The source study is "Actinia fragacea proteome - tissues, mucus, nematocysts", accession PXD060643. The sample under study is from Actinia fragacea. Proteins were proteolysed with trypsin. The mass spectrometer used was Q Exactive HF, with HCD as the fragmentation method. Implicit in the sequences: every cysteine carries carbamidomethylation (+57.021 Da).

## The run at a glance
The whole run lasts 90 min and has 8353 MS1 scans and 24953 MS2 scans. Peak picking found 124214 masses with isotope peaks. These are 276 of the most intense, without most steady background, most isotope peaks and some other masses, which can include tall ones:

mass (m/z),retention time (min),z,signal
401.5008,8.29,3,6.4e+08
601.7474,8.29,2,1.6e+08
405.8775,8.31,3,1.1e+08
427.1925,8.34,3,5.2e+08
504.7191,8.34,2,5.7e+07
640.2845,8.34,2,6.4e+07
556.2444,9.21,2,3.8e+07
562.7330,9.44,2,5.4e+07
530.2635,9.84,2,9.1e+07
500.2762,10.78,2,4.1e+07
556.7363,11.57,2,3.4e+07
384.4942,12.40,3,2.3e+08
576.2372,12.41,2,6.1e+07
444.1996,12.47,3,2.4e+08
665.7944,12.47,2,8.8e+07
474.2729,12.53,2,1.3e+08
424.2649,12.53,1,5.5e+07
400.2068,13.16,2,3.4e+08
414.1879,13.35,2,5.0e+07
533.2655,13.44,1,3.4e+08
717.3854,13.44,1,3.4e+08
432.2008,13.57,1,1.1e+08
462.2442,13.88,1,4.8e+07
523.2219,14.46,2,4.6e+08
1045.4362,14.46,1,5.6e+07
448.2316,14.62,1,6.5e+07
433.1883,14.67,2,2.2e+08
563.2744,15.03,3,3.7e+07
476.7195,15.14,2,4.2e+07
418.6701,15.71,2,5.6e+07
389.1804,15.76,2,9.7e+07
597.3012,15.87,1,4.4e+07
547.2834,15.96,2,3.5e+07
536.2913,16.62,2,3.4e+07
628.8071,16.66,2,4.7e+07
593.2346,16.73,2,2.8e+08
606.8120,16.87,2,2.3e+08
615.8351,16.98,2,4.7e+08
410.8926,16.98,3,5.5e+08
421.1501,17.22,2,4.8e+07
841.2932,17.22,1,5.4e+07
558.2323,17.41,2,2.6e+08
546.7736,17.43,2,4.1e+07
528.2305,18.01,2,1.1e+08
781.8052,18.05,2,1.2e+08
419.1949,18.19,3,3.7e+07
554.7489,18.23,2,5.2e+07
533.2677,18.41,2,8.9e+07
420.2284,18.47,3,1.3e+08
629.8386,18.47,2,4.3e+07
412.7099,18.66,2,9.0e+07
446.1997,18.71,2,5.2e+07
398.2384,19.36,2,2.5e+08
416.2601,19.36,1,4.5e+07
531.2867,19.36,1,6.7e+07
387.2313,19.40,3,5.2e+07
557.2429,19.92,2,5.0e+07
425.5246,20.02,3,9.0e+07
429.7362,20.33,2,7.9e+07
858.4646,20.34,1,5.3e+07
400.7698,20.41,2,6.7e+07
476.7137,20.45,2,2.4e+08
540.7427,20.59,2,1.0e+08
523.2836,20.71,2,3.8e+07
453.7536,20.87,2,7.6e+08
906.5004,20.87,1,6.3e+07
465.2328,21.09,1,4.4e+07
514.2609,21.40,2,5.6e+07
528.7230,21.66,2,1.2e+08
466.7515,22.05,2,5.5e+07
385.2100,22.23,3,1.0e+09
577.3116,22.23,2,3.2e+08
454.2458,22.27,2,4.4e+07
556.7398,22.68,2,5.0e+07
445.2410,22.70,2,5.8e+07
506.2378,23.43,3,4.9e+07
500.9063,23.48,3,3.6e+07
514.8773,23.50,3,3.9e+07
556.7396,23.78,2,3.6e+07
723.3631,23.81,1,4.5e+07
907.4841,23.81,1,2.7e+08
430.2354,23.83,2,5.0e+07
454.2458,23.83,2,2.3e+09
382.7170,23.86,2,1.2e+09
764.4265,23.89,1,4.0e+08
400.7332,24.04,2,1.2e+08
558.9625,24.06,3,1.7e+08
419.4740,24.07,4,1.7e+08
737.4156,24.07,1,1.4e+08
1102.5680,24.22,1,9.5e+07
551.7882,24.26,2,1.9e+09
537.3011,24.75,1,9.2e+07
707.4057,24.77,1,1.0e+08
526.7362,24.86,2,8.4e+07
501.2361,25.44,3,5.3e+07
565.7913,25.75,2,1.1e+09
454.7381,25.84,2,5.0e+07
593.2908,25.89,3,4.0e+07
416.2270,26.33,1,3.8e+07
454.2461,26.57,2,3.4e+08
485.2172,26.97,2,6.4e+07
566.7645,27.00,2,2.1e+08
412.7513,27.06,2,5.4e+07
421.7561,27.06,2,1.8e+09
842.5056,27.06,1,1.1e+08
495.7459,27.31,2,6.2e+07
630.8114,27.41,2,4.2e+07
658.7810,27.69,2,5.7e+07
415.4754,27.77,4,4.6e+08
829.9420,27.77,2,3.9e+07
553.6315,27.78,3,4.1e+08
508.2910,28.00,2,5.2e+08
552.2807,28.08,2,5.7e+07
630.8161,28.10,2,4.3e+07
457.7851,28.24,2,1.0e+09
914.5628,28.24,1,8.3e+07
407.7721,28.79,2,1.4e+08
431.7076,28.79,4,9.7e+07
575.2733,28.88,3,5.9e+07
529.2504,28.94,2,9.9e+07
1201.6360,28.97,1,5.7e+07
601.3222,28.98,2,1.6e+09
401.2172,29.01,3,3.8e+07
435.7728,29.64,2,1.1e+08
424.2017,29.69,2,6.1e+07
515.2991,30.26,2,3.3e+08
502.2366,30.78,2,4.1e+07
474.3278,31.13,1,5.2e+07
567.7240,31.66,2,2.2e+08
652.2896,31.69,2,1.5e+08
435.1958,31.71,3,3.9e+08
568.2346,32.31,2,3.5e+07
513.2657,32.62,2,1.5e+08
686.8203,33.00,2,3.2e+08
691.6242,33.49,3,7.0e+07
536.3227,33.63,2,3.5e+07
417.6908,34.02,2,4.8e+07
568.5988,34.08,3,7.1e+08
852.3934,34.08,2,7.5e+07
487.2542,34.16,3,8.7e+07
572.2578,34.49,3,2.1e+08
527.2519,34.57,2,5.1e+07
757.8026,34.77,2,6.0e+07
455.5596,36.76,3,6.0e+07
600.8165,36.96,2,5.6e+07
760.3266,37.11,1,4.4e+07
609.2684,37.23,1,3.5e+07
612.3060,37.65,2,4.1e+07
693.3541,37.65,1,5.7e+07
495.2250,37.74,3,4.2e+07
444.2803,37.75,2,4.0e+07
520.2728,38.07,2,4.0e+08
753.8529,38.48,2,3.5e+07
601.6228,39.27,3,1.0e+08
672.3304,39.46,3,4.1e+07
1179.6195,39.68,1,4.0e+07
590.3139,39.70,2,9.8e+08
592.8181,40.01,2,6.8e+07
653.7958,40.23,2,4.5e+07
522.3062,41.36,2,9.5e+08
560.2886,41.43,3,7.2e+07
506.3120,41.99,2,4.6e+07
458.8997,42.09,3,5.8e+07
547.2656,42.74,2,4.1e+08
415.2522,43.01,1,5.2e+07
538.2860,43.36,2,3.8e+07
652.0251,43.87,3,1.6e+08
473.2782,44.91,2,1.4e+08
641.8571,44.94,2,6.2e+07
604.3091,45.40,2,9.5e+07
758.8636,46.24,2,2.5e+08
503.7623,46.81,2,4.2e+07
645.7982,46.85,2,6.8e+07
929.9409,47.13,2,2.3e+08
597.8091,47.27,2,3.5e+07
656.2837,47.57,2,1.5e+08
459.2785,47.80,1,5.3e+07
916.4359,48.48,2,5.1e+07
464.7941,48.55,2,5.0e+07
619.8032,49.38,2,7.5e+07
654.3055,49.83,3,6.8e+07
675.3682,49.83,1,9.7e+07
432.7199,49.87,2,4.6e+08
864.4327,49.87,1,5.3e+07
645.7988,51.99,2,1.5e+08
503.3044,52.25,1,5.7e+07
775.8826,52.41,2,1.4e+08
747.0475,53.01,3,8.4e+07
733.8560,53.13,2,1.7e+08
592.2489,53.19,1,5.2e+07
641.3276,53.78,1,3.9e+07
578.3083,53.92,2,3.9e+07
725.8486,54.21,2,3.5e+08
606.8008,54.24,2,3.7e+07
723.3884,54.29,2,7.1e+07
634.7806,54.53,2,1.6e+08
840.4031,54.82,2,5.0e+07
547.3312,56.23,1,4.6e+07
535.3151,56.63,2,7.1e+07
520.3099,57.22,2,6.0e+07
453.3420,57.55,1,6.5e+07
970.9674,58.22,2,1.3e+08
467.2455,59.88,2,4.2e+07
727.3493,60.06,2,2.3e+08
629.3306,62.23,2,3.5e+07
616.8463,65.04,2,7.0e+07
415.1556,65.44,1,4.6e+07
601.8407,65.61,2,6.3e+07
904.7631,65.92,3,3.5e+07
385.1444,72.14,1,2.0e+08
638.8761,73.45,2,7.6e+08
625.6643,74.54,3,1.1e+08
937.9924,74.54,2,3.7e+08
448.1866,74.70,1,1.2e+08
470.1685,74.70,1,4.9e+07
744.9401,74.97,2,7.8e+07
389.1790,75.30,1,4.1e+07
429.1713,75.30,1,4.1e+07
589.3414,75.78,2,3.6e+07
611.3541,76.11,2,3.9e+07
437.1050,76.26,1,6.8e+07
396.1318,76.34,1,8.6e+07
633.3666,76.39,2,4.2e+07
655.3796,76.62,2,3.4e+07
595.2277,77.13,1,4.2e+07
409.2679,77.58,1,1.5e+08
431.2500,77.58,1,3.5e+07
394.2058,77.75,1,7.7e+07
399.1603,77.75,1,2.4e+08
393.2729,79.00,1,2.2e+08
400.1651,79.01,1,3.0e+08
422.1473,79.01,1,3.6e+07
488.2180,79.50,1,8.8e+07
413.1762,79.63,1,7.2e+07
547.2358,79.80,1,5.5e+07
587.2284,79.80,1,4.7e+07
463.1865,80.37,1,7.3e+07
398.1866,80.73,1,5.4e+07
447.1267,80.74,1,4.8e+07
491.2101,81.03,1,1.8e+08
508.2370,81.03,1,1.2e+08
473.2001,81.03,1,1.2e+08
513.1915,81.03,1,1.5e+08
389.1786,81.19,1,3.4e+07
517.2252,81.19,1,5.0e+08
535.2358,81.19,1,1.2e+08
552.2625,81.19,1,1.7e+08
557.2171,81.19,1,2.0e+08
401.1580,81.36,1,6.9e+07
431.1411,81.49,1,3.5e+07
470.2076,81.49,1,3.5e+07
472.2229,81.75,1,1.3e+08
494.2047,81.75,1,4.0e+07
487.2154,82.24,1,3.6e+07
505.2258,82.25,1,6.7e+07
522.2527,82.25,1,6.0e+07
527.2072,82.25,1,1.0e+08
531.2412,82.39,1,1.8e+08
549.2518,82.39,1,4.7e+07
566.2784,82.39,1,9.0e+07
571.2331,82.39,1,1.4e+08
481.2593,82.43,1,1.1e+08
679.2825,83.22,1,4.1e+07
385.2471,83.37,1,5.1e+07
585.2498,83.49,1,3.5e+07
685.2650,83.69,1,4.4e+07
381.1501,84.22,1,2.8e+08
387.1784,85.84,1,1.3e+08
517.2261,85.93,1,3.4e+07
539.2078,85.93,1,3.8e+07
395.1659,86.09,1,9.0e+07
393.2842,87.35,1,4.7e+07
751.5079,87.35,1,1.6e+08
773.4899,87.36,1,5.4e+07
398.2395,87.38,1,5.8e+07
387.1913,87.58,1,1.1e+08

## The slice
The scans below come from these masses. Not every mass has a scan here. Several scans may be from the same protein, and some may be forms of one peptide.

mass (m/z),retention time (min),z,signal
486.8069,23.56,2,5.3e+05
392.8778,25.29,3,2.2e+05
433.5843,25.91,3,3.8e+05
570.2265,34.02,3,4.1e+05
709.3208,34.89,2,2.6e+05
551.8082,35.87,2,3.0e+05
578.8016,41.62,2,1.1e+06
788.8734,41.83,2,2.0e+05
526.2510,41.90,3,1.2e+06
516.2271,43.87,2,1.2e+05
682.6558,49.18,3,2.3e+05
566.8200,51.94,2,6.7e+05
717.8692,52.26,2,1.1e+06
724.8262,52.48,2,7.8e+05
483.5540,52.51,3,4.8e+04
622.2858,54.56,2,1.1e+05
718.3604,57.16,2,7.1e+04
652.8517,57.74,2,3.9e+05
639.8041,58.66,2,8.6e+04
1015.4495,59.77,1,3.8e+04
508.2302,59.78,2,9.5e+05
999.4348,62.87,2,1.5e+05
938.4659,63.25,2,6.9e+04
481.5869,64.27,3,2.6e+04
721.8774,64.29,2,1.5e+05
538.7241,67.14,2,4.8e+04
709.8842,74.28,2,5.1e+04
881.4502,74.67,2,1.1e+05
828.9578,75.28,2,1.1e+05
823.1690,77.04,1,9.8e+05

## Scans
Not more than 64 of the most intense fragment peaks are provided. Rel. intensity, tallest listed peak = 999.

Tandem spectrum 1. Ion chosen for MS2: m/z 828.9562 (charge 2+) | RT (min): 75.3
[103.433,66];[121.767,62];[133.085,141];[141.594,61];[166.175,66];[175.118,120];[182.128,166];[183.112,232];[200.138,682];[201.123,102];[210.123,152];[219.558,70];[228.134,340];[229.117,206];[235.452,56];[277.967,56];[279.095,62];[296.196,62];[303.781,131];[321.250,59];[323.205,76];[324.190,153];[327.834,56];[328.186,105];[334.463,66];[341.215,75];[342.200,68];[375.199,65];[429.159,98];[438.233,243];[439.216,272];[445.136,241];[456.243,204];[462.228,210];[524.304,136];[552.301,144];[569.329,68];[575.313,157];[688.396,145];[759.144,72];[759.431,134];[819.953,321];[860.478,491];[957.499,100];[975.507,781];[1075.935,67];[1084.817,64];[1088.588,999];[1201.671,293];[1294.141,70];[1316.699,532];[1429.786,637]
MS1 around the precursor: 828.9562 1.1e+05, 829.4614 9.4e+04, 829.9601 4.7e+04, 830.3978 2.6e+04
Best match: QVLDILDTALLSAER
Conf.: very high, 99%
Fragment ions: 1088.588: y10; 975.507: y9; 200.138: a2; 1429.786: y13; 1316.699: y12; 860.478: y8; 228.134: b2; 819.953: precursor-H2O^2; 1201.671: y11; 439.216: b4-NH3; 438.233: b4-H2O; 183.112: internal LS-H2O; 462.228: y4; 229.117: internal LD; 456.243: b4; 575.313: y5; 324.190: b3-NH3; 210.123: b2-H2O; 688.396: y6; 552.301: b5-NH3; 759.431: y7; 175.118: y1; 328.186: internal VLD; 201.123: internal LS; 957.499: y9-H2O; 323.205: b3-H2O; 341.215: b3; 569.329: b5; 342.200: internal LDI; 375.199: y3

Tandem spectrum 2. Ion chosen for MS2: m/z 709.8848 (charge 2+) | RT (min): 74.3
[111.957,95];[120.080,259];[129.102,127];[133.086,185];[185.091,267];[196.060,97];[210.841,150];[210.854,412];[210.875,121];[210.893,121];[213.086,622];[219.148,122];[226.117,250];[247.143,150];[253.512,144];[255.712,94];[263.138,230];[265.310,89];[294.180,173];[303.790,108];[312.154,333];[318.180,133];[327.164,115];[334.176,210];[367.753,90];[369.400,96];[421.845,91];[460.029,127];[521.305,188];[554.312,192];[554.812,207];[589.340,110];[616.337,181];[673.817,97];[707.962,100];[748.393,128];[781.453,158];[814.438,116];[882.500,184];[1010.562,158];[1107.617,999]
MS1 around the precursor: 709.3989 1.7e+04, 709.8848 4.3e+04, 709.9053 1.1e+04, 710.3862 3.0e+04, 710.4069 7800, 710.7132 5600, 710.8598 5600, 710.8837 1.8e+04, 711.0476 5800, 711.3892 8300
Best match: DPVPQTFINIFK
Conf.: very high, 99%
Fragment ions: 1107.617: y9; 213.086: b2; 312.154: b3; 185.091: a2; 120.080: imm F; 226.117: internal PQ; 554.812: y9^2 13C; 554.312: y9^2; 521.305: y4; 882.500: y7; 294.180: y2; 781.453: y6; 1010.562: y8; 129.102: y1-H2O; 327.164: internal PQT

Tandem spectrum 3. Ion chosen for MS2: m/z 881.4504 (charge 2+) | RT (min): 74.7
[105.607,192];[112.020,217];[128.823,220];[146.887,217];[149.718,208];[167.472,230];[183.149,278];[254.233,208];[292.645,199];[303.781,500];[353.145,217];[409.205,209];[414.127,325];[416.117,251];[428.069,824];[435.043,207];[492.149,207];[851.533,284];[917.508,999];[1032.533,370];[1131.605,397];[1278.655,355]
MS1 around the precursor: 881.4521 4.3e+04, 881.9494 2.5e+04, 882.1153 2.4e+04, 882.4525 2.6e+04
Best match: EGSPIFVDPLGQIDFK
Conf.: high, 90%
Fragment ions: 917.508: y8; 1131.605: y10; 1032.533: y9; 1278.655: y11; 353.145: b4-H2O; 409.205: y3

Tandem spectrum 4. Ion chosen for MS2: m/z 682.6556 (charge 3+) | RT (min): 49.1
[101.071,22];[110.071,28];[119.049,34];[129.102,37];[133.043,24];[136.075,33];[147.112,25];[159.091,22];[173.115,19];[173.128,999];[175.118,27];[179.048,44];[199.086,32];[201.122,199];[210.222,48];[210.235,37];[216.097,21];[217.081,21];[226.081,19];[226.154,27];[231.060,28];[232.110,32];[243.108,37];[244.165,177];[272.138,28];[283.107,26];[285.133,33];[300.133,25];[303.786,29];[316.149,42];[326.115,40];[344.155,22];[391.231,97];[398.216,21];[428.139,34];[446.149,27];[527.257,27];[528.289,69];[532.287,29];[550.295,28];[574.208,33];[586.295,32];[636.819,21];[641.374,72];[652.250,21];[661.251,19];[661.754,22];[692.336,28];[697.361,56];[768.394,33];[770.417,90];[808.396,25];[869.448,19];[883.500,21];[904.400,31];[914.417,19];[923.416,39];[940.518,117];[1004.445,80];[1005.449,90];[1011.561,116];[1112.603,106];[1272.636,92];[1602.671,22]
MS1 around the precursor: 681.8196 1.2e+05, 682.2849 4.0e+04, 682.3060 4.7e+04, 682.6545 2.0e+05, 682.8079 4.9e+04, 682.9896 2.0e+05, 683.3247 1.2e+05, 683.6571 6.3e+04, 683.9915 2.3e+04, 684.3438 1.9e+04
Best match: SLDDTNQCTAGIEIHFPK
Conf.: very high, 99%
Fragment ions: 173.128: a2; 201.122: b2; 244.165: y2; 940.518: y8; 1011.561: y9; 1112.603: y10; 391.231: y3; 1272.636: y11; 770.417: y6; 641.374: y5; 528.289: y4; 316.149: b3; 923.416: y16^2; 129.102: y1-H2O; 243.108: internal NQ; 285.133: internal HF; 692.336: y12-NH3^2; 110.071: imm H; 231.060: internal DD; 446.149: internal DDTN; 226.154: y2-H2O; 527.257: internal EIHF; 808.396: y14^2; 147.112: y1; 133.043: imm C(cam); 101.071: imm Q; 344.155: internal TNQ; 883.500: y7; 398.216: internal IHF; 216.097: internal TN; 636.819: y11^2; 217.081: internal DT; 914.417: y16-H2O^2

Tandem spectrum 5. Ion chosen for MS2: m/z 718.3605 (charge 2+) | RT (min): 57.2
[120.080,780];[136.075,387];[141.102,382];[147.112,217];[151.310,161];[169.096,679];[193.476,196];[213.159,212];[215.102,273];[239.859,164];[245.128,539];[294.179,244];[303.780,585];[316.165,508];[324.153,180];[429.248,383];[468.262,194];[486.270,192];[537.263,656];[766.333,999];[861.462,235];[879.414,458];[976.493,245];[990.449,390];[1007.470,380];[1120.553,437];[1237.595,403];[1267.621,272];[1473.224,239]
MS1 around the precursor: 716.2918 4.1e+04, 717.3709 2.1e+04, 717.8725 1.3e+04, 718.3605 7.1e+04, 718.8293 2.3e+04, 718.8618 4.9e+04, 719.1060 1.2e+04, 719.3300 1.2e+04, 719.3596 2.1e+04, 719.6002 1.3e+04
Best match: APFLQIGGN(deam)NEFK
Conf.: high, 95%
Fragment ions: 766.333: y7; 120.080: imm F; 169.096: b2; 537.263: y4; 245.128: internal PF; 316.165: b3; 879.414: y8; 1120.553: y10; 990.449: y9-NH3; 429.248: b4; 141.102: a2; 1007.470: y9; 1267.621: y11; 294.179: y2; 147.112: y1; 486.270: internal PFLQ

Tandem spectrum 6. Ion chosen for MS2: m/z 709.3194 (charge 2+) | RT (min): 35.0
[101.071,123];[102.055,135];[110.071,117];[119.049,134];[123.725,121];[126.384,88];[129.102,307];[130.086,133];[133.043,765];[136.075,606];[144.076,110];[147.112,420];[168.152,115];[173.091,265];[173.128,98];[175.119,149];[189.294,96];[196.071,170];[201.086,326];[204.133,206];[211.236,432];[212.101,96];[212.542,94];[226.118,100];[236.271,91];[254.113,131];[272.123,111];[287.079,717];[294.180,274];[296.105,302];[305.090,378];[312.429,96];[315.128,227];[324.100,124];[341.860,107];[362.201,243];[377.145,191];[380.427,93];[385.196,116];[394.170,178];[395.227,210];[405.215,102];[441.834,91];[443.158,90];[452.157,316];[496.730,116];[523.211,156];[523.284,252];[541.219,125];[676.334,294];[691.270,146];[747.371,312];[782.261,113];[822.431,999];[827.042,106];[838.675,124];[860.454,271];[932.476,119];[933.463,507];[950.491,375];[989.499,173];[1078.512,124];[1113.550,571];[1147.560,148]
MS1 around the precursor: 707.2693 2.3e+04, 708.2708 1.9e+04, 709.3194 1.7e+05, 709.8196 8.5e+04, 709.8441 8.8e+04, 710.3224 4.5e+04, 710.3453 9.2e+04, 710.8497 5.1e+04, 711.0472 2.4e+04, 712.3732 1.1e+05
Best match: GSCYQIGEQTFK
Conf.: very high, 99%
Fragment ions: 822.431: y7; 133.043: imm C(cam); 287.079: b3-H2O; 136.075: imm Y; 1113.550: y9; 933.463: y8-NH3; 147.112: y1; 305.090: b3; 950.491: y8; 452.157: internal CYQ; 129.102: y1-H2O; 294.180: y2; 523.284: y4; 315.128: internal GEQ; 395.227: y3; 102.055: imm E; 130.086: y1-NH3; 101.071: imm Q; 932.476: y8-H2O
Probably mixed in: EAAGTELAWQSAGK/2 at m/z 709.85, with 201.086: b2; 204.133: y2; 272.123: b3; 362.201: y4; 676.334: y6; 747.371: y7; 860.454: y8; 989.499: y9

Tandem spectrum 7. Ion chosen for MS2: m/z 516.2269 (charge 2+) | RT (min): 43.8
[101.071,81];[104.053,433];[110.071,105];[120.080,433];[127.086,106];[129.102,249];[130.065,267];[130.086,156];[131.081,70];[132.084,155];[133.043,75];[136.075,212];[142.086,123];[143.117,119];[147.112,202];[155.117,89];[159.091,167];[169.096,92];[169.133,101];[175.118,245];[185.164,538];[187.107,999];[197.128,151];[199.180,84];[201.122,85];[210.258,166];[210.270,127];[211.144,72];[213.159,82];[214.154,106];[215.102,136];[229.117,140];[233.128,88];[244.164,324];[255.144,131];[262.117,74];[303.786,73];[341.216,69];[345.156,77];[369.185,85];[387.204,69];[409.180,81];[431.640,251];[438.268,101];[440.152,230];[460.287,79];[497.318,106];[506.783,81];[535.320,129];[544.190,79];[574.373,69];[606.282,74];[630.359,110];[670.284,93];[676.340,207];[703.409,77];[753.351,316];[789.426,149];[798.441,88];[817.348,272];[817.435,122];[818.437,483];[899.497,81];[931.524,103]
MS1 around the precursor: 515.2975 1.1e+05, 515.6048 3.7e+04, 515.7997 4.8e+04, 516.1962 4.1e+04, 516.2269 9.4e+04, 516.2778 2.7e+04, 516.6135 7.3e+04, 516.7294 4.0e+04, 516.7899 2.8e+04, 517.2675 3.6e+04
Best match: DVFNM(ox)FDK
Conf.: high, 90%
Fragment ions: 187.107: a2; 104.053: imm M; 120.080: imm F; 753.351: y6-CH4SO; 817.348: y6; 129.102: y1-H2O; 147.112: y1; 130.086: y1-NH3; 215.102: b2; 670.284: y5; 409.180: y6^2; 606.282: y5-CH4SO

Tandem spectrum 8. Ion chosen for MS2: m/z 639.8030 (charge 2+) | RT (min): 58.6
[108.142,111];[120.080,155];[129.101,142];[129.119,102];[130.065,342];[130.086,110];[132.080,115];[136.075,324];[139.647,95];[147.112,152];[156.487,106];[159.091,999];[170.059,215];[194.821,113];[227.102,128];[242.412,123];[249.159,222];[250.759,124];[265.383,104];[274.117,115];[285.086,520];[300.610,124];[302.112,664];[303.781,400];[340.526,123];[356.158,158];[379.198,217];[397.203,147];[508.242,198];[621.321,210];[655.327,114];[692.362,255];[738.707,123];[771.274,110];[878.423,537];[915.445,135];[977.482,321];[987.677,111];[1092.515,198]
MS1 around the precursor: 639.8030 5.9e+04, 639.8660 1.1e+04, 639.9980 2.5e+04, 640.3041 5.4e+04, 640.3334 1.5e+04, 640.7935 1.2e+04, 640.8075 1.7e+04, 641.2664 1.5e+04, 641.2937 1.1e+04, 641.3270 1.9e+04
Best match: unassigned

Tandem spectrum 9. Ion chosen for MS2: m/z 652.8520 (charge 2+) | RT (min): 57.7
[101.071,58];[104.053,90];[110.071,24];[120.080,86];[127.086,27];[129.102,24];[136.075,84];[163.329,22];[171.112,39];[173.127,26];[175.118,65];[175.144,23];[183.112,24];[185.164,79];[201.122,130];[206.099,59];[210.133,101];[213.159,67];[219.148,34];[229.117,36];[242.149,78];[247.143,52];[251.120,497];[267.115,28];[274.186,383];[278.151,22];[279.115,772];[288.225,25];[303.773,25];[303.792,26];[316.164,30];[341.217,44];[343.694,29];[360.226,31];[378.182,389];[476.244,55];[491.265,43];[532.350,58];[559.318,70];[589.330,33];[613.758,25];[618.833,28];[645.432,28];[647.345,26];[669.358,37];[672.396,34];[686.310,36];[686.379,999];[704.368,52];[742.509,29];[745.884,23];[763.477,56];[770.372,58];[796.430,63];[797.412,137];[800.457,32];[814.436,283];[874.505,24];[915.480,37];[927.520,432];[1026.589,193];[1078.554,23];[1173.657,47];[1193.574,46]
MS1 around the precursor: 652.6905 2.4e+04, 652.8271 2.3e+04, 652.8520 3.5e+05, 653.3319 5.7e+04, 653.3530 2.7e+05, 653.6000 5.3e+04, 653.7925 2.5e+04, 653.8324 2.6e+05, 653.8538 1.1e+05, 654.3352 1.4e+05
Best match: MFVLQPISDVR
Conf.: very high, 99%
Fragment ions: 686.379: y6; 279.115: b2; 251.120: a2; 927.520: y8; 378.182: b3; 274.186: y2; 814.436: y7; 1026.589: y9; 797.412: y7-NH3; 201.122: internal IS; 104.053: imm M; 120.080: imm F; 185.164: internal VL-CO; 242.149: internal LQ; 213.159: internal VL; 175.118: y1; 796.430: y7-H2O; 101.071: imm Q; 476.244: y4; 247.143: internal FV; 1173.657: y10; 341.217: internal VLQ; 491.265: b4; 669.358: y6-NH3; 219.148: internal FV-CO; 589.330: y5; 360.226: internal FVL; 343.694: y6^2; 173.127: internal IS-CO; 183.112: internal IS-H2O
Probably mixed in: IDYDQIGDVLR/2 at m/z 653.83, with 229.117: b2; 559.318: y5; 672.396: y6; 800.457: y7; 915.480: y8; 1078.554: y9; 1193.574: y10

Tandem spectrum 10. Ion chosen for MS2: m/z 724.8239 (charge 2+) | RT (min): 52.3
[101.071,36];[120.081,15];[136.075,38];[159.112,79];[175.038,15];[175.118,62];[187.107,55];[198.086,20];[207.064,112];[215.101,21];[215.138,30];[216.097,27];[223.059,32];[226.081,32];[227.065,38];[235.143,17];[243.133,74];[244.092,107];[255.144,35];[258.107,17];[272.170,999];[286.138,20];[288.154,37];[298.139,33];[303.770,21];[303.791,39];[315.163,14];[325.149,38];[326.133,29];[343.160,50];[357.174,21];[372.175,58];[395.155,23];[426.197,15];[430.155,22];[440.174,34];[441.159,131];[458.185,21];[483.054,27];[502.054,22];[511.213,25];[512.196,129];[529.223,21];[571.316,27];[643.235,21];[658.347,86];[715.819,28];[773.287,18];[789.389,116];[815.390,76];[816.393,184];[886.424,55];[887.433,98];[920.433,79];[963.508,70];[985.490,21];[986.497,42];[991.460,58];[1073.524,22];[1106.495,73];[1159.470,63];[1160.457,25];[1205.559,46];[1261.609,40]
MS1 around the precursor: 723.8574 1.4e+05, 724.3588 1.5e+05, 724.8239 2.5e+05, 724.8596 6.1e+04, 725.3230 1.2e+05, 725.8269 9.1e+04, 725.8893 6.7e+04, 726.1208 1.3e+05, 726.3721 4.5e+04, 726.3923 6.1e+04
Best match: QDVDAMMSLADPR
Conf.: very high, 99%
Fragment ions: 272.170: y2; 441.159: b4-NH3; 512.196: b5-NH3; 789.389: y7; 244.092: b2; 658.347: y6; 920.433: y8; 1106.495: y10; 1159.470: b11-H2O; 175.118: y1; 991.460: y9; 187.107: internal DV-CO; 343.160: b3; 1205.559: y11; 325.149: b3-H2O; 227.065: b2-NH3; 101.071: a1; 255.144: y2-NH3; 440.174: b4-H2O; 226.081: b2-H2O; 326.133: b3-NH3; 715.819: precursor-H2O^2; 216.097: a2; 571.316: y5; 1160.457: b11-NH3; 511.213: b5-H2O; 643.235: b6-NH3; 215.101: internal DV; 458.185: b4; 529.223: b5; 286.138: internal VDA; 773.287: b7-H2O; 315.163: a3

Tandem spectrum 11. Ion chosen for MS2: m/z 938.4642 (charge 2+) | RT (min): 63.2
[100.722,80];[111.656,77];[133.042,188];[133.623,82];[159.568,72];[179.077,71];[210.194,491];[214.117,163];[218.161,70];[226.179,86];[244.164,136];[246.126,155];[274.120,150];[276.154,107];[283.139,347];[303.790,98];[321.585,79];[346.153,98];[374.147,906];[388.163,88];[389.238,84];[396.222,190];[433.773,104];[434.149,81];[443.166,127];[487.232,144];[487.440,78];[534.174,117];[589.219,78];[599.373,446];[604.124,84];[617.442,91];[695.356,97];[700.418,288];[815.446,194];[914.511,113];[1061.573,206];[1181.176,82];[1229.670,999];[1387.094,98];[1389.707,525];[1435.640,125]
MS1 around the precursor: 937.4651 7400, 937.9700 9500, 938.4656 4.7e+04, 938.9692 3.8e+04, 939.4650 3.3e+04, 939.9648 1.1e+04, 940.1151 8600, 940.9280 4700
Best match: VNCICPAFVDTPLLEK
Conf.: very high, 99%
Fragment ions: 1229.670: y11; 374.147: b3; 1389.707: y12; 599.373: y5; 700.418: y6; 1061.573: y9; 815.446: y7; 133.042: imm C(cam); 214.117: b2; 246.126: internal CI-CO; 274.120: internal CI; 487.232: b4; 914.511: y8; 276.154: y2; 346.153: a3; 695.356: y12^2; 388.163: internal NCI; 389.238: y3; 434.149: internal CIC

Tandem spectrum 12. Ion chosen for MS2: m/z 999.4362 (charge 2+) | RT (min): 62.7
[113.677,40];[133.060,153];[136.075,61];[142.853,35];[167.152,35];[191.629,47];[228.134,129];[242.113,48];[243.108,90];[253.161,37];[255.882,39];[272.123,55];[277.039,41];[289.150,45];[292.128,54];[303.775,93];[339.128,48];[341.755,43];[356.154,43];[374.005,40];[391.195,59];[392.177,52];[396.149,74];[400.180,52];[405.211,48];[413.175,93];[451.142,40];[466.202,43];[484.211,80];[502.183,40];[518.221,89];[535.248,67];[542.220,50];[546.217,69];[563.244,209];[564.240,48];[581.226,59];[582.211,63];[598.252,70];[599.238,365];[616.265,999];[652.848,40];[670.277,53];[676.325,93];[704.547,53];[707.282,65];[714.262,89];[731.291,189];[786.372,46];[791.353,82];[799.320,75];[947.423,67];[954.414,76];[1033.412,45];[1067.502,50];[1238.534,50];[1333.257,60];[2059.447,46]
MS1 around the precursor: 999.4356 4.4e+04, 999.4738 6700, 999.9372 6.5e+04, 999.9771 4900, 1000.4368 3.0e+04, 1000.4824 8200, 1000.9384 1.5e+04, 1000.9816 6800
Best match: no peptide assigned

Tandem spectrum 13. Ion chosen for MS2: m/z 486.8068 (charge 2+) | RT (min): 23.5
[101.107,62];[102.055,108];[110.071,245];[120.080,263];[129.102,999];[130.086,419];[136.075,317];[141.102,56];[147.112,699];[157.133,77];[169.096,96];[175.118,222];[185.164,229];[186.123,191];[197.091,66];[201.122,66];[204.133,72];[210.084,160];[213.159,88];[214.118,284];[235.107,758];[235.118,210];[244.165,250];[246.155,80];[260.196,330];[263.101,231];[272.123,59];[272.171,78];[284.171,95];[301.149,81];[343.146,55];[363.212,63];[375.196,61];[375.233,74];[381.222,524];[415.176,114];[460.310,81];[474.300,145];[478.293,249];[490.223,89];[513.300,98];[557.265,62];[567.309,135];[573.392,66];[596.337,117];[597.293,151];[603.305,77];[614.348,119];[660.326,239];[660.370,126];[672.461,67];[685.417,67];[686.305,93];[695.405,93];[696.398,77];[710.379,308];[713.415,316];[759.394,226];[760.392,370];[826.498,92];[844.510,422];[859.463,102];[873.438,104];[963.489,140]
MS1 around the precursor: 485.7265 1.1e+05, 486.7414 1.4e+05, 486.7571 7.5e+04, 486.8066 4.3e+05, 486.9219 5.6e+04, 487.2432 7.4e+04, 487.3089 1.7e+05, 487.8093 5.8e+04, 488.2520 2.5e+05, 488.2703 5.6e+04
Best match: KGDVLTVIK
Conf.: very high, 99%
Fragment ions: 129.102: y1-H2O; 147.112: y1; 844.510: y8; 130.086: y1-NH3; 260.196: y2; 713.415: b7; 478.293: precursor-NH3^2; 186.123: b2; 614.348: b6; 596.337: b6-H2O; 513.300: b5; 169.096: b2-NH3; 695.405: b7-H2O; 826.498: b8; 460.310: y4; 301.149: b3; 672.461: y6; 685.417: a7; 573.392: y5; 101.107: a1; 272.123: internal GDV

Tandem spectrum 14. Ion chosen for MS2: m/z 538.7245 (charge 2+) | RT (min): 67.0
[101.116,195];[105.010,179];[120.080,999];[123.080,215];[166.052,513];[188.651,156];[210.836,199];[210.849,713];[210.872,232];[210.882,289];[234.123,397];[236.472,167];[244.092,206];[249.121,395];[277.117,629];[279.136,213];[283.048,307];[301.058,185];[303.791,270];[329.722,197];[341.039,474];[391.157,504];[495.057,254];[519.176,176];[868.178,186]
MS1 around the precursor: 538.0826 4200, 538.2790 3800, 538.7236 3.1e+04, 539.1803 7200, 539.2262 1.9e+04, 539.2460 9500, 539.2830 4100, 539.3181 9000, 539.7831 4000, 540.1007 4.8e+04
Best match: FENFMELM(ox)
Conf.: very high, 98%
Fragment ions: 120.080: imm F; 277.117: b2; 166.052: y1; 391.157: b3; 249.121: a2; 279.136: y2

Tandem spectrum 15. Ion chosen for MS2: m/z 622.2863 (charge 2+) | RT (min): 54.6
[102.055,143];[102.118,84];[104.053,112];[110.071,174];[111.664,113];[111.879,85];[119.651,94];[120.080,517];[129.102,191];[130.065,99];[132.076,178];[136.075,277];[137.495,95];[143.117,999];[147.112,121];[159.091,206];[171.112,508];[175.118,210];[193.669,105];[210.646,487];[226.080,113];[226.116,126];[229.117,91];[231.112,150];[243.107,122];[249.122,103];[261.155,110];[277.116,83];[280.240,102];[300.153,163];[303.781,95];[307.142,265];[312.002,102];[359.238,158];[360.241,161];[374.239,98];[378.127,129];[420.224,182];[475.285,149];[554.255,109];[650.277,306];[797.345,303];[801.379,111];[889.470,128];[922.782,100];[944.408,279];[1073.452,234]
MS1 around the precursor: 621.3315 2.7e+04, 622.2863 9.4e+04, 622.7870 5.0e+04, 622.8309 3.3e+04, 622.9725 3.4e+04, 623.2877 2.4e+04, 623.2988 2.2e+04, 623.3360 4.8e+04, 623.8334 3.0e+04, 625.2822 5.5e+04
Best match: AVEFFDDLCK
Conf.: very high, 99%
Fragment ions: 143.117: a2; 120.080: imm F; 171.112: b2; 650.277: y5; 797.345: y6; 944.408: y7; 307.142: y2; 1073.452: y8; 129.102: y1-H2O; 420.224: y3; 300.153: b3; 102.055: imm E; 378.127: internal FDD; 147.112: y1; 249.122: internal EF-CO; 229.117: internal VE; 277.116: internal EF

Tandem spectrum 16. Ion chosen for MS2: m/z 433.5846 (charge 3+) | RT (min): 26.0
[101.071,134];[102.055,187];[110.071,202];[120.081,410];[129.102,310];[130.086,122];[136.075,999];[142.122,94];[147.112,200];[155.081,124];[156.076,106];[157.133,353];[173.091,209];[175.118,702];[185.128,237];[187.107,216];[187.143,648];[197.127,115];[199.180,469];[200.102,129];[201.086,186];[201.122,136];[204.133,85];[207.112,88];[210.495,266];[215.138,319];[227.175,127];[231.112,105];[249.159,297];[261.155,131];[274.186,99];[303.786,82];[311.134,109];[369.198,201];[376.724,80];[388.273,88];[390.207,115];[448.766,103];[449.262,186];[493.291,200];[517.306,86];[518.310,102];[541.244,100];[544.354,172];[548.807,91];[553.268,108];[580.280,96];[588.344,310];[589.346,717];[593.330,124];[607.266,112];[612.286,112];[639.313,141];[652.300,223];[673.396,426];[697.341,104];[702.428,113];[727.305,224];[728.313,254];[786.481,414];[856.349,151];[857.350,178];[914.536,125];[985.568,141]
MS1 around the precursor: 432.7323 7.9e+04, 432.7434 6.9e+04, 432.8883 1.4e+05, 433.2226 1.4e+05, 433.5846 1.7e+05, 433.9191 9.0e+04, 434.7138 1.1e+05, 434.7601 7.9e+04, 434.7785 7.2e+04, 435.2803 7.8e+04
Best match: not identified

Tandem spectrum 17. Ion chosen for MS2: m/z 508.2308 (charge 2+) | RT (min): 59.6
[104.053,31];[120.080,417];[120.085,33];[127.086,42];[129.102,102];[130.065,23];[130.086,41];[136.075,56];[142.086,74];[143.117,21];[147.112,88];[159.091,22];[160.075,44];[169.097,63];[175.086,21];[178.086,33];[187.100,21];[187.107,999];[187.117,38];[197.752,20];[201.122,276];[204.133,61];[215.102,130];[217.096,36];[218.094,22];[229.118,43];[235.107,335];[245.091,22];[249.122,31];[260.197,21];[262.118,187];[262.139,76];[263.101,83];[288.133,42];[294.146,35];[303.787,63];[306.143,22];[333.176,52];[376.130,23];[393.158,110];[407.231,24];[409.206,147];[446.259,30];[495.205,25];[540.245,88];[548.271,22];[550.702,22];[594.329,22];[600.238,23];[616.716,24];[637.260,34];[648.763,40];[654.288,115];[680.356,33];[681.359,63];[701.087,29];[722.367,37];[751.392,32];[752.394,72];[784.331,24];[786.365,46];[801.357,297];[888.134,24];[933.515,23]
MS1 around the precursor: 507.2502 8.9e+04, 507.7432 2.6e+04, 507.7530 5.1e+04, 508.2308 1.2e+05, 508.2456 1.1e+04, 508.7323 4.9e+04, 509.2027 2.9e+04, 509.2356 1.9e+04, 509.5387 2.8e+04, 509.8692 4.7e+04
Compared with scan 7, this peptide measures about 15.99 Da lighter. The peaks in common include that scan's b2 and y1. Moved by the same mass: that scan's y5 to 654.288, y6 to 801.357.
Best match: DVFNMFDK
Conf.: very high, 99%
Fragment ions: 187.107: a2; 120.080: imm F; 235.107: internal FD-CO; 801.357: y6; 262.118: internal FN; 409.206: y3; 215.102: b2; 654.288: y5; 393.158: internal FNM; 129.102: y1-H2O; 540.245: y4; 147.112: y1; 263.101: internal FD; 262.139: y2; 130.086: y1-NH3; 637.260: y5-NH3; 104.053: imm M; 784.331: y6-NH3

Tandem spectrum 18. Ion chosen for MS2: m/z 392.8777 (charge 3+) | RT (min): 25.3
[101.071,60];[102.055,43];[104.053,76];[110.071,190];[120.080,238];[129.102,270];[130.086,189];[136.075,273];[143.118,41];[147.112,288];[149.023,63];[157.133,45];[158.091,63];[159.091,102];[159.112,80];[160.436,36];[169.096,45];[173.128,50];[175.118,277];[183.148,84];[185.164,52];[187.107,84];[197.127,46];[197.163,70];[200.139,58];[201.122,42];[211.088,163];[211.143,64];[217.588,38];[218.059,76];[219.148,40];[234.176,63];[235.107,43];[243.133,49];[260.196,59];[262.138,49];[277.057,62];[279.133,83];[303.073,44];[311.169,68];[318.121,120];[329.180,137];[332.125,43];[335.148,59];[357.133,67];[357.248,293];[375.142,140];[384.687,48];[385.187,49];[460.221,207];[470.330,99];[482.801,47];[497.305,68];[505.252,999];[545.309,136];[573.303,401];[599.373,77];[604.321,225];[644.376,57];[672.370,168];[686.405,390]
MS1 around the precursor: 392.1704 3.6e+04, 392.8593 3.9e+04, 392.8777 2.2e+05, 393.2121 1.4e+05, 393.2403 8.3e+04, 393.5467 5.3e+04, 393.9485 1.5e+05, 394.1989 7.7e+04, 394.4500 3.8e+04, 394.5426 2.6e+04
Best match: KAEMIVIGCR
Conf.: very high, 99%
Fragment ions: 505.252: y4; 573.303: b5; 175.118: y1; 604.321: y5; 460.221: b4; 672.370: b6; 375.142: y3-NH3; 329.180: b3; 545.309: a5; 318.121: y2-NH3; 104.053: imm M; 311.169: b3-H2O; 158.091: y1-NH3; 335.148: y2; 200.139: b2; 644.376: a6; 332.125: internal AEM; 102.055: imm E

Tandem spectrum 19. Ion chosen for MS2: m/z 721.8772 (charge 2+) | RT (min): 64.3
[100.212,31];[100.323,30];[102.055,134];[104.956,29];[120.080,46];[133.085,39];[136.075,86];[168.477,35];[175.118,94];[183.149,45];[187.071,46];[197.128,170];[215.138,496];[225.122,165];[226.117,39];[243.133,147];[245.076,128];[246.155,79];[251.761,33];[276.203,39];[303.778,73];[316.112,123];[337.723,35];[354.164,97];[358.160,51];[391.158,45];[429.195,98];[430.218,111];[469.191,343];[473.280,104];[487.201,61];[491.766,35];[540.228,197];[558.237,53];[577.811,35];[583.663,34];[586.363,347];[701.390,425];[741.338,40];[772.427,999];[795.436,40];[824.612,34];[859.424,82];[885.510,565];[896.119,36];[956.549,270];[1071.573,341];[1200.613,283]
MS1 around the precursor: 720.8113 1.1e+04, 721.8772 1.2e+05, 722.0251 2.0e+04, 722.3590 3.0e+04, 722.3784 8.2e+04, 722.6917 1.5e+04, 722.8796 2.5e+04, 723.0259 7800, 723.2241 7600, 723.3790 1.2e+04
Best match: ELEDALADLNIAR
Conf.: very high, 99%
Fragment ions: 772.427: y7; 885.510: y8; 215.138: a2; 701.390: y6; 586.363: y5; 469.191: b4-H2O; 1071.573: y10; 1200.613: y11; 956.549: y9; 540.228: b5-H2O; 225.122: b2-H2O; 243.133: b2; 102.055: a1; 245.076: internal ED; 316.112: internal EDA; 473.280: y4; 429.195: internal LEDA; 354.164: b3-H2O; 175.118: y1; 246.155: y2; 487.201: b4; 558.237: b5; 358.160: internal LED; 187.071: internal DA

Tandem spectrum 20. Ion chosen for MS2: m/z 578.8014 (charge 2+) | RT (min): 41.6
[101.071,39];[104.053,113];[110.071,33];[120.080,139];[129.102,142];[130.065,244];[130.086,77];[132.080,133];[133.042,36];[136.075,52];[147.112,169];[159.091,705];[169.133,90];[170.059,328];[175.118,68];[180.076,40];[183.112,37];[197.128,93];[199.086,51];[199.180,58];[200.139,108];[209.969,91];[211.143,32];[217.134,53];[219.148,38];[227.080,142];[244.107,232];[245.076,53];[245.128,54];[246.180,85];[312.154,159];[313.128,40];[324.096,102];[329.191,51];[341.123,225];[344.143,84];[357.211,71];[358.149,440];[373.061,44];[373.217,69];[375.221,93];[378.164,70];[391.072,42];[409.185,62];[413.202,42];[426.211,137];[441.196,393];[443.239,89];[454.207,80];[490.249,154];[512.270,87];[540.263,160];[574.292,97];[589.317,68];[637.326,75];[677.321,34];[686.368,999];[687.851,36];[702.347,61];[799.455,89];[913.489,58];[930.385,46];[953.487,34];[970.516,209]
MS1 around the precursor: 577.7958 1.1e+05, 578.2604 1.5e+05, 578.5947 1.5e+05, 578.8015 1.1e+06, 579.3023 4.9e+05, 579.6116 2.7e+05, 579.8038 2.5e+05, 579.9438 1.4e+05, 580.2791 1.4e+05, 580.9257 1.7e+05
Best match: WGNIPVDEVK
Conf.: very high, 99%
Fragment ions: 686.368: y6; 159.091: imm W; 358.149: b3; 441.196: internal PVDE; 244.107: b2; 341.123: b3-NH3; 970.516: y9; 147.112: y1; 540.263: internal PVDEV; 312.154: internal PVD; 490.249: y4; 129.102: y1-H2O; 197.128: internal PV; 375.221: y3; 169.133: internal PV-CO; 799.455: y7; 246.180: y2; 344.143: internal VDE; 454.207: b4-NH3; 130.086: y1-NH3; 357.211: y3-H2O; 589.317: y5; 913.489: y8; 245.076: internal DE; 953.487: y9-NH3; 211.143: internal IP

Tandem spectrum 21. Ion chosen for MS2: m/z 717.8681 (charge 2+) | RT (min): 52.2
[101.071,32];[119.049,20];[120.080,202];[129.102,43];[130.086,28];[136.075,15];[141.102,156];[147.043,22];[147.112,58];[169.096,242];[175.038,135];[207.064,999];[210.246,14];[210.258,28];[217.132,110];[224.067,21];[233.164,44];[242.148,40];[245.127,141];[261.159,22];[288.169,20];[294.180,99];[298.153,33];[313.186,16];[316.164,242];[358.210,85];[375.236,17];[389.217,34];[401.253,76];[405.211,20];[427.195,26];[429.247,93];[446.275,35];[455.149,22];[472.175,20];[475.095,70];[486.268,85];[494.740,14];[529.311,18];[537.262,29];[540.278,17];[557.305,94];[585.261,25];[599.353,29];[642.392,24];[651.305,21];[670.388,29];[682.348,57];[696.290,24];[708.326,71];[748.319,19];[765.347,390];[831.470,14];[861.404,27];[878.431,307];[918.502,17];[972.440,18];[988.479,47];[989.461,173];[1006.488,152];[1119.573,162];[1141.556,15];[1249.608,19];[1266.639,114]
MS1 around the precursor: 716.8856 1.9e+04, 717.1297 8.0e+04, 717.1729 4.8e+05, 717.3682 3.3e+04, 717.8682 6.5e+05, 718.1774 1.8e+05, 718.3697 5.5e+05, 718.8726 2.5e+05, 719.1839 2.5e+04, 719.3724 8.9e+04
Compared with scan 5, the neutral mass is about 0.98 Da lighter. The peaks in common include scan 5's b2, b3, b4, y1, y2 and y4. Shifted by that mass: scan 5's y7 to 765.347, y8 to 878.431, y9 to 1006.488, y10 to 1119.573, y11 to 1266.639.
Best match: APFLQIGGNNEFK
Conf.: very high, 99%
Fragment ions: 765.347: y7; 878.431: y8; 169.096: b2; 316.164: b3; 120.080: imm F; 989.461: y9-NH3; 1119.573: y10; 141.102: a2; 1006.488: y9; 245.127: internal PF; 1266.639: y11; 217.132: internal PF-CO; 294.180: y2; 557.305: b5; 429.247: b4; 358.210: internal PFL; 486.268: internal PFLQ; 401.253: a4; 708.326: y6; 147.112: y1; 682.348: y12^2; 988.479: y9-H2O; 233.164: internal FL-CO; 129.102: y1-H2O; 242.148: internal LQ; 389.217: internal FLQ; 298.153: b3-H2O; 101.071: imm Q; 599.353: internal PFLQI; 537.262: y4; 670.388: b6; 130.086: y1-NH3; 861.404: y8-NH3; 642.392: a6; 261.159: internal FL; 651.305: y5; 405.211: y3-H2O; 288.169: a3; 748.319: y7-NH3; 1249.608: y11-NH3; 529.311: a5; 540.278: b5-NH3; 1141.556: b11; 494.740: y9-H2O^2

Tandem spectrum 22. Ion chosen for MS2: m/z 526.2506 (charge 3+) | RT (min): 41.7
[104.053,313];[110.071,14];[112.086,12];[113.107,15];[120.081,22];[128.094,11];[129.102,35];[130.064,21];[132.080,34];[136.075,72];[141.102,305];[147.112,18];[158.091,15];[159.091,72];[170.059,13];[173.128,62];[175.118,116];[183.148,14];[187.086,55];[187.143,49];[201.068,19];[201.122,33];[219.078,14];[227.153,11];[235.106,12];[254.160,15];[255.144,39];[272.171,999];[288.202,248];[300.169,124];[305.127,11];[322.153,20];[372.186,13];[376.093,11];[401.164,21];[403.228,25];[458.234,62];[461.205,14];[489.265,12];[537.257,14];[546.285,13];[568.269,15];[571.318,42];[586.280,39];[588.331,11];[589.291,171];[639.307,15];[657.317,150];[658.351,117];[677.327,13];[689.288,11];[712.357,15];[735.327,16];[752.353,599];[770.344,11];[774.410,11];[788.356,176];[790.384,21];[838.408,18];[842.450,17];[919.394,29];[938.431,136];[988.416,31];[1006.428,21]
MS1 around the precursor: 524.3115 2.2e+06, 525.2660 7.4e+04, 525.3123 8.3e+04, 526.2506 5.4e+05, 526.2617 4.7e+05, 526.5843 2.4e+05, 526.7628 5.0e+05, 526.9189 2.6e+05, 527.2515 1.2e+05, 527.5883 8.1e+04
Relative to scan 10, the neutral mass is about 128.10 Da heavier. The peaks in common include that scan's y1, y2, y5 and y6. Shifted by that mass: scan 10's b2 to 372.186 (b3 here), b4 to 586.280 (b5 here), b5 to 657.317 (b6 here).
Best match: KQDVDAMMSLADPR
Conf.: very high, 99%
Fragment ions: 272.171: y2; 104.053: imm M; 788.356: b7; 657.317: b6; 658.351: y6; 175.118: y1; 458.234: y4; 173.128: internal SL-CO; 571.318: y5; 255.144: y2-NH3; 586.280: b5; 201.122: internal SL; 988.416: b9-H2O; 919.394: b8; 120.081: b2-H2O^2; 401.164: internal DVDA; 1006.428: b9; 201.068: internal MS-H2O; 254.160: y2-H2O; 639.307: b6-H2O; 158.091: y1-NH3; 568.269: b5-H2O; 219.078: internal MS; 372.186: b3; 112.086: imm R-NH3; 770.344: b7-H2O

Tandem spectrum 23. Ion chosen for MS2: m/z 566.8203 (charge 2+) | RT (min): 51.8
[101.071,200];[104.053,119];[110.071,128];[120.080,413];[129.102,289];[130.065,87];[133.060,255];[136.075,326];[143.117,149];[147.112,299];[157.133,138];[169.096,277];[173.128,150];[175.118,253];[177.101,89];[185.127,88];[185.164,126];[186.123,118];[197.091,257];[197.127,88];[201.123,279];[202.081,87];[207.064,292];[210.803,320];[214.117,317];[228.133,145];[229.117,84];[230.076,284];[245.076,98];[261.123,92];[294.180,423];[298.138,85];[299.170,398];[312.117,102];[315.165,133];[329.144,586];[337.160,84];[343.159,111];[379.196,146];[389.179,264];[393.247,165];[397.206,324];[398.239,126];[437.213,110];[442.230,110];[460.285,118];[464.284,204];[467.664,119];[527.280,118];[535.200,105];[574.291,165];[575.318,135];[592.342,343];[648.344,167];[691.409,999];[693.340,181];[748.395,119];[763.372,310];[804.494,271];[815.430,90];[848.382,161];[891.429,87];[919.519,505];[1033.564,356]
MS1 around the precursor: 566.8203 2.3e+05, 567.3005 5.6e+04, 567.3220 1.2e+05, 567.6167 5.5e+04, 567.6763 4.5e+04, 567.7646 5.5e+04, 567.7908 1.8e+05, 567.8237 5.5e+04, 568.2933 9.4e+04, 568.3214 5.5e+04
Best match: VNDIVQAVFK
Conf.: very high, 99%
Fragment ions: 691.409: y6; 329.144: b3; 919.519: y8; 294.180: y2; 120.080: imm F; 299.170: internal VQA; 1033.564: y9; 592.342: y5; 214.117: b2; 147.112: y1; 129.102: y1-H2O; 230.076: internal ND; 201.123: internal DI-CO; 804.494: y7; 197.091: b2-NH3; 464.284: y4; 101.071: imm Q; 393.247: y3; 228.133: internal VQ; 575.318: y5-NH3; 398.239: internal VQAV; 186.123: a2; 343.159: internal NDI; 442.230: b4; 312.117: b3-NH3; 202.081: internal ND-CO; 229.117: internal DI

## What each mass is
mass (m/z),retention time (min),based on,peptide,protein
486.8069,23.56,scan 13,KGDVLTVIK,Adapter molecule crk-like (A0A6P8J5I7)
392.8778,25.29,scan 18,KAEMIVIGCR,Uncharacterized protein LOC116307610 (A0A6P8J2C6)
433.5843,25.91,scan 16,no label,-
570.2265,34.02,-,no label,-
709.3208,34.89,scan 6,GSCYQIGEQTFK,Adapter molecule crk-like (A0A6P8J5I7)
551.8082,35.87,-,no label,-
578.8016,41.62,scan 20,WGNIPVDEVK,Uncharacterized protein LOC116302668 (A0A6P8IM20)
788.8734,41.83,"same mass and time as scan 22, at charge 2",KQDVDAMMSLADPR,Calmodulin-like protein 12 (A0A6P8IVY0)
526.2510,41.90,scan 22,KQDVDAMMSLADPR,Calmodulin-like protein 12 (A0A6P8IVY0)
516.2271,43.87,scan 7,DVFNM(ox)FDK,Calmodulin-like protein 12 (A0A6P8IVY0)
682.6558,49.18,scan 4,SLDDTNQCTAGIEIHFPK,Uncharacterized protein LOC116292464 (A0A6P8HL40)
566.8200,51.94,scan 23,VNDIVQAVFK,Uncharacterized protein LOC116287358 isoform X1 (A0A6P8H366)
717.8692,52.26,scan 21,APFLQIGGNNEFK,Uncharacterized protein LOC116302668 (A0A6P8IM20)
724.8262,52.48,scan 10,QDVDAMMSLADPR,Calmodulin-like protein 12 (A0A6P8IVY0)
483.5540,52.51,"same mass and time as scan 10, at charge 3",QDVDAMMSLADPR,Calmodulin-like protein 12 (A0A6P8IVY0)
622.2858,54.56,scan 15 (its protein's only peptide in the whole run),AVEFFDDLCK,"Fructose-2,6-bisphosphatase TIGAR (A0A6P8HPK0) (rests on one peptide)"
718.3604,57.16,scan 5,APFLQIGGN(deam)NEFK,Uncharacterized protein LOC116302668 (A0A6P8IM20)
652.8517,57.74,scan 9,MFVLQPISDVR,Prefoldin subunit 1-like (A0A6P8H4F3)
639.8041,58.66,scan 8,no label,-
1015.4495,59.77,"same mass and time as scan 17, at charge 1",DVFNMFDK,Calmodulin-like protein 12 (A0A6P8IVY0)
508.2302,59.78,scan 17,DVFNMFDK,Calmodulin-like protein 12 (A0A6P8IVY0)
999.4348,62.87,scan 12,no label,-
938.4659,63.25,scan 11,VNCICPAFVDTPLLEK,15-hydroxyprostaglandin dehydrogenase [NAD(+)] (A0A6P8HAI3)
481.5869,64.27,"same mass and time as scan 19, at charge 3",ELEDALADLNIAR,Tropomyosin-1-like (A0A6P8J928)
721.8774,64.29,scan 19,ELEDALADLNIAR,Tropomyosin-1-like (A0A6P8J928)
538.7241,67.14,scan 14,FENFMELM(ox),Calmodulin-like protein 12 (A0A6P8IVY0)
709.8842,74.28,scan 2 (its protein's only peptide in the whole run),DPVPQTFINIFK,Maestro heat-like repeat-containing protein family member 1 (A0A6P8J5D3) (rests on one peptide)
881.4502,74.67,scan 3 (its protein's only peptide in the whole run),EGSPIFVDPLGQIDFK,SEC14-like protein 2 (A0A6P8H2X2) (rests on one peptide)
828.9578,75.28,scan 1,QVLDILDTALLSAER,a variant or close relative of Uncharacterized protein LOC116293369 (A0A6P8HJT9)
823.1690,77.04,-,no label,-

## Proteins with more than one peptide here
- Scans 5, 20 and 21: 2 peptides of Uncharacterized protein LOC116302668 (LOC116302668, A0A6P8IM20, Actinia tenebrosa). These scans cover residues 154-163 and 167-179 of its 382 residues.
- Scans 6 and 13: 2 peptides of Adapter molecule crk-like (LOC116308625, A0A6P8J5I7, Actinia tenebrosa). These scans cover residues 62-73 and 124-132 of its 260 residues.
- Scans 7, 10, 14, 17 and 22: 4 peptides of Calmodulin-like protein 12 (LOC116305655, A0A6P8IVY0, Actinia tenebrosa). These scans cover residues 196-203, 247-254 and 299-312 of its 327 residues.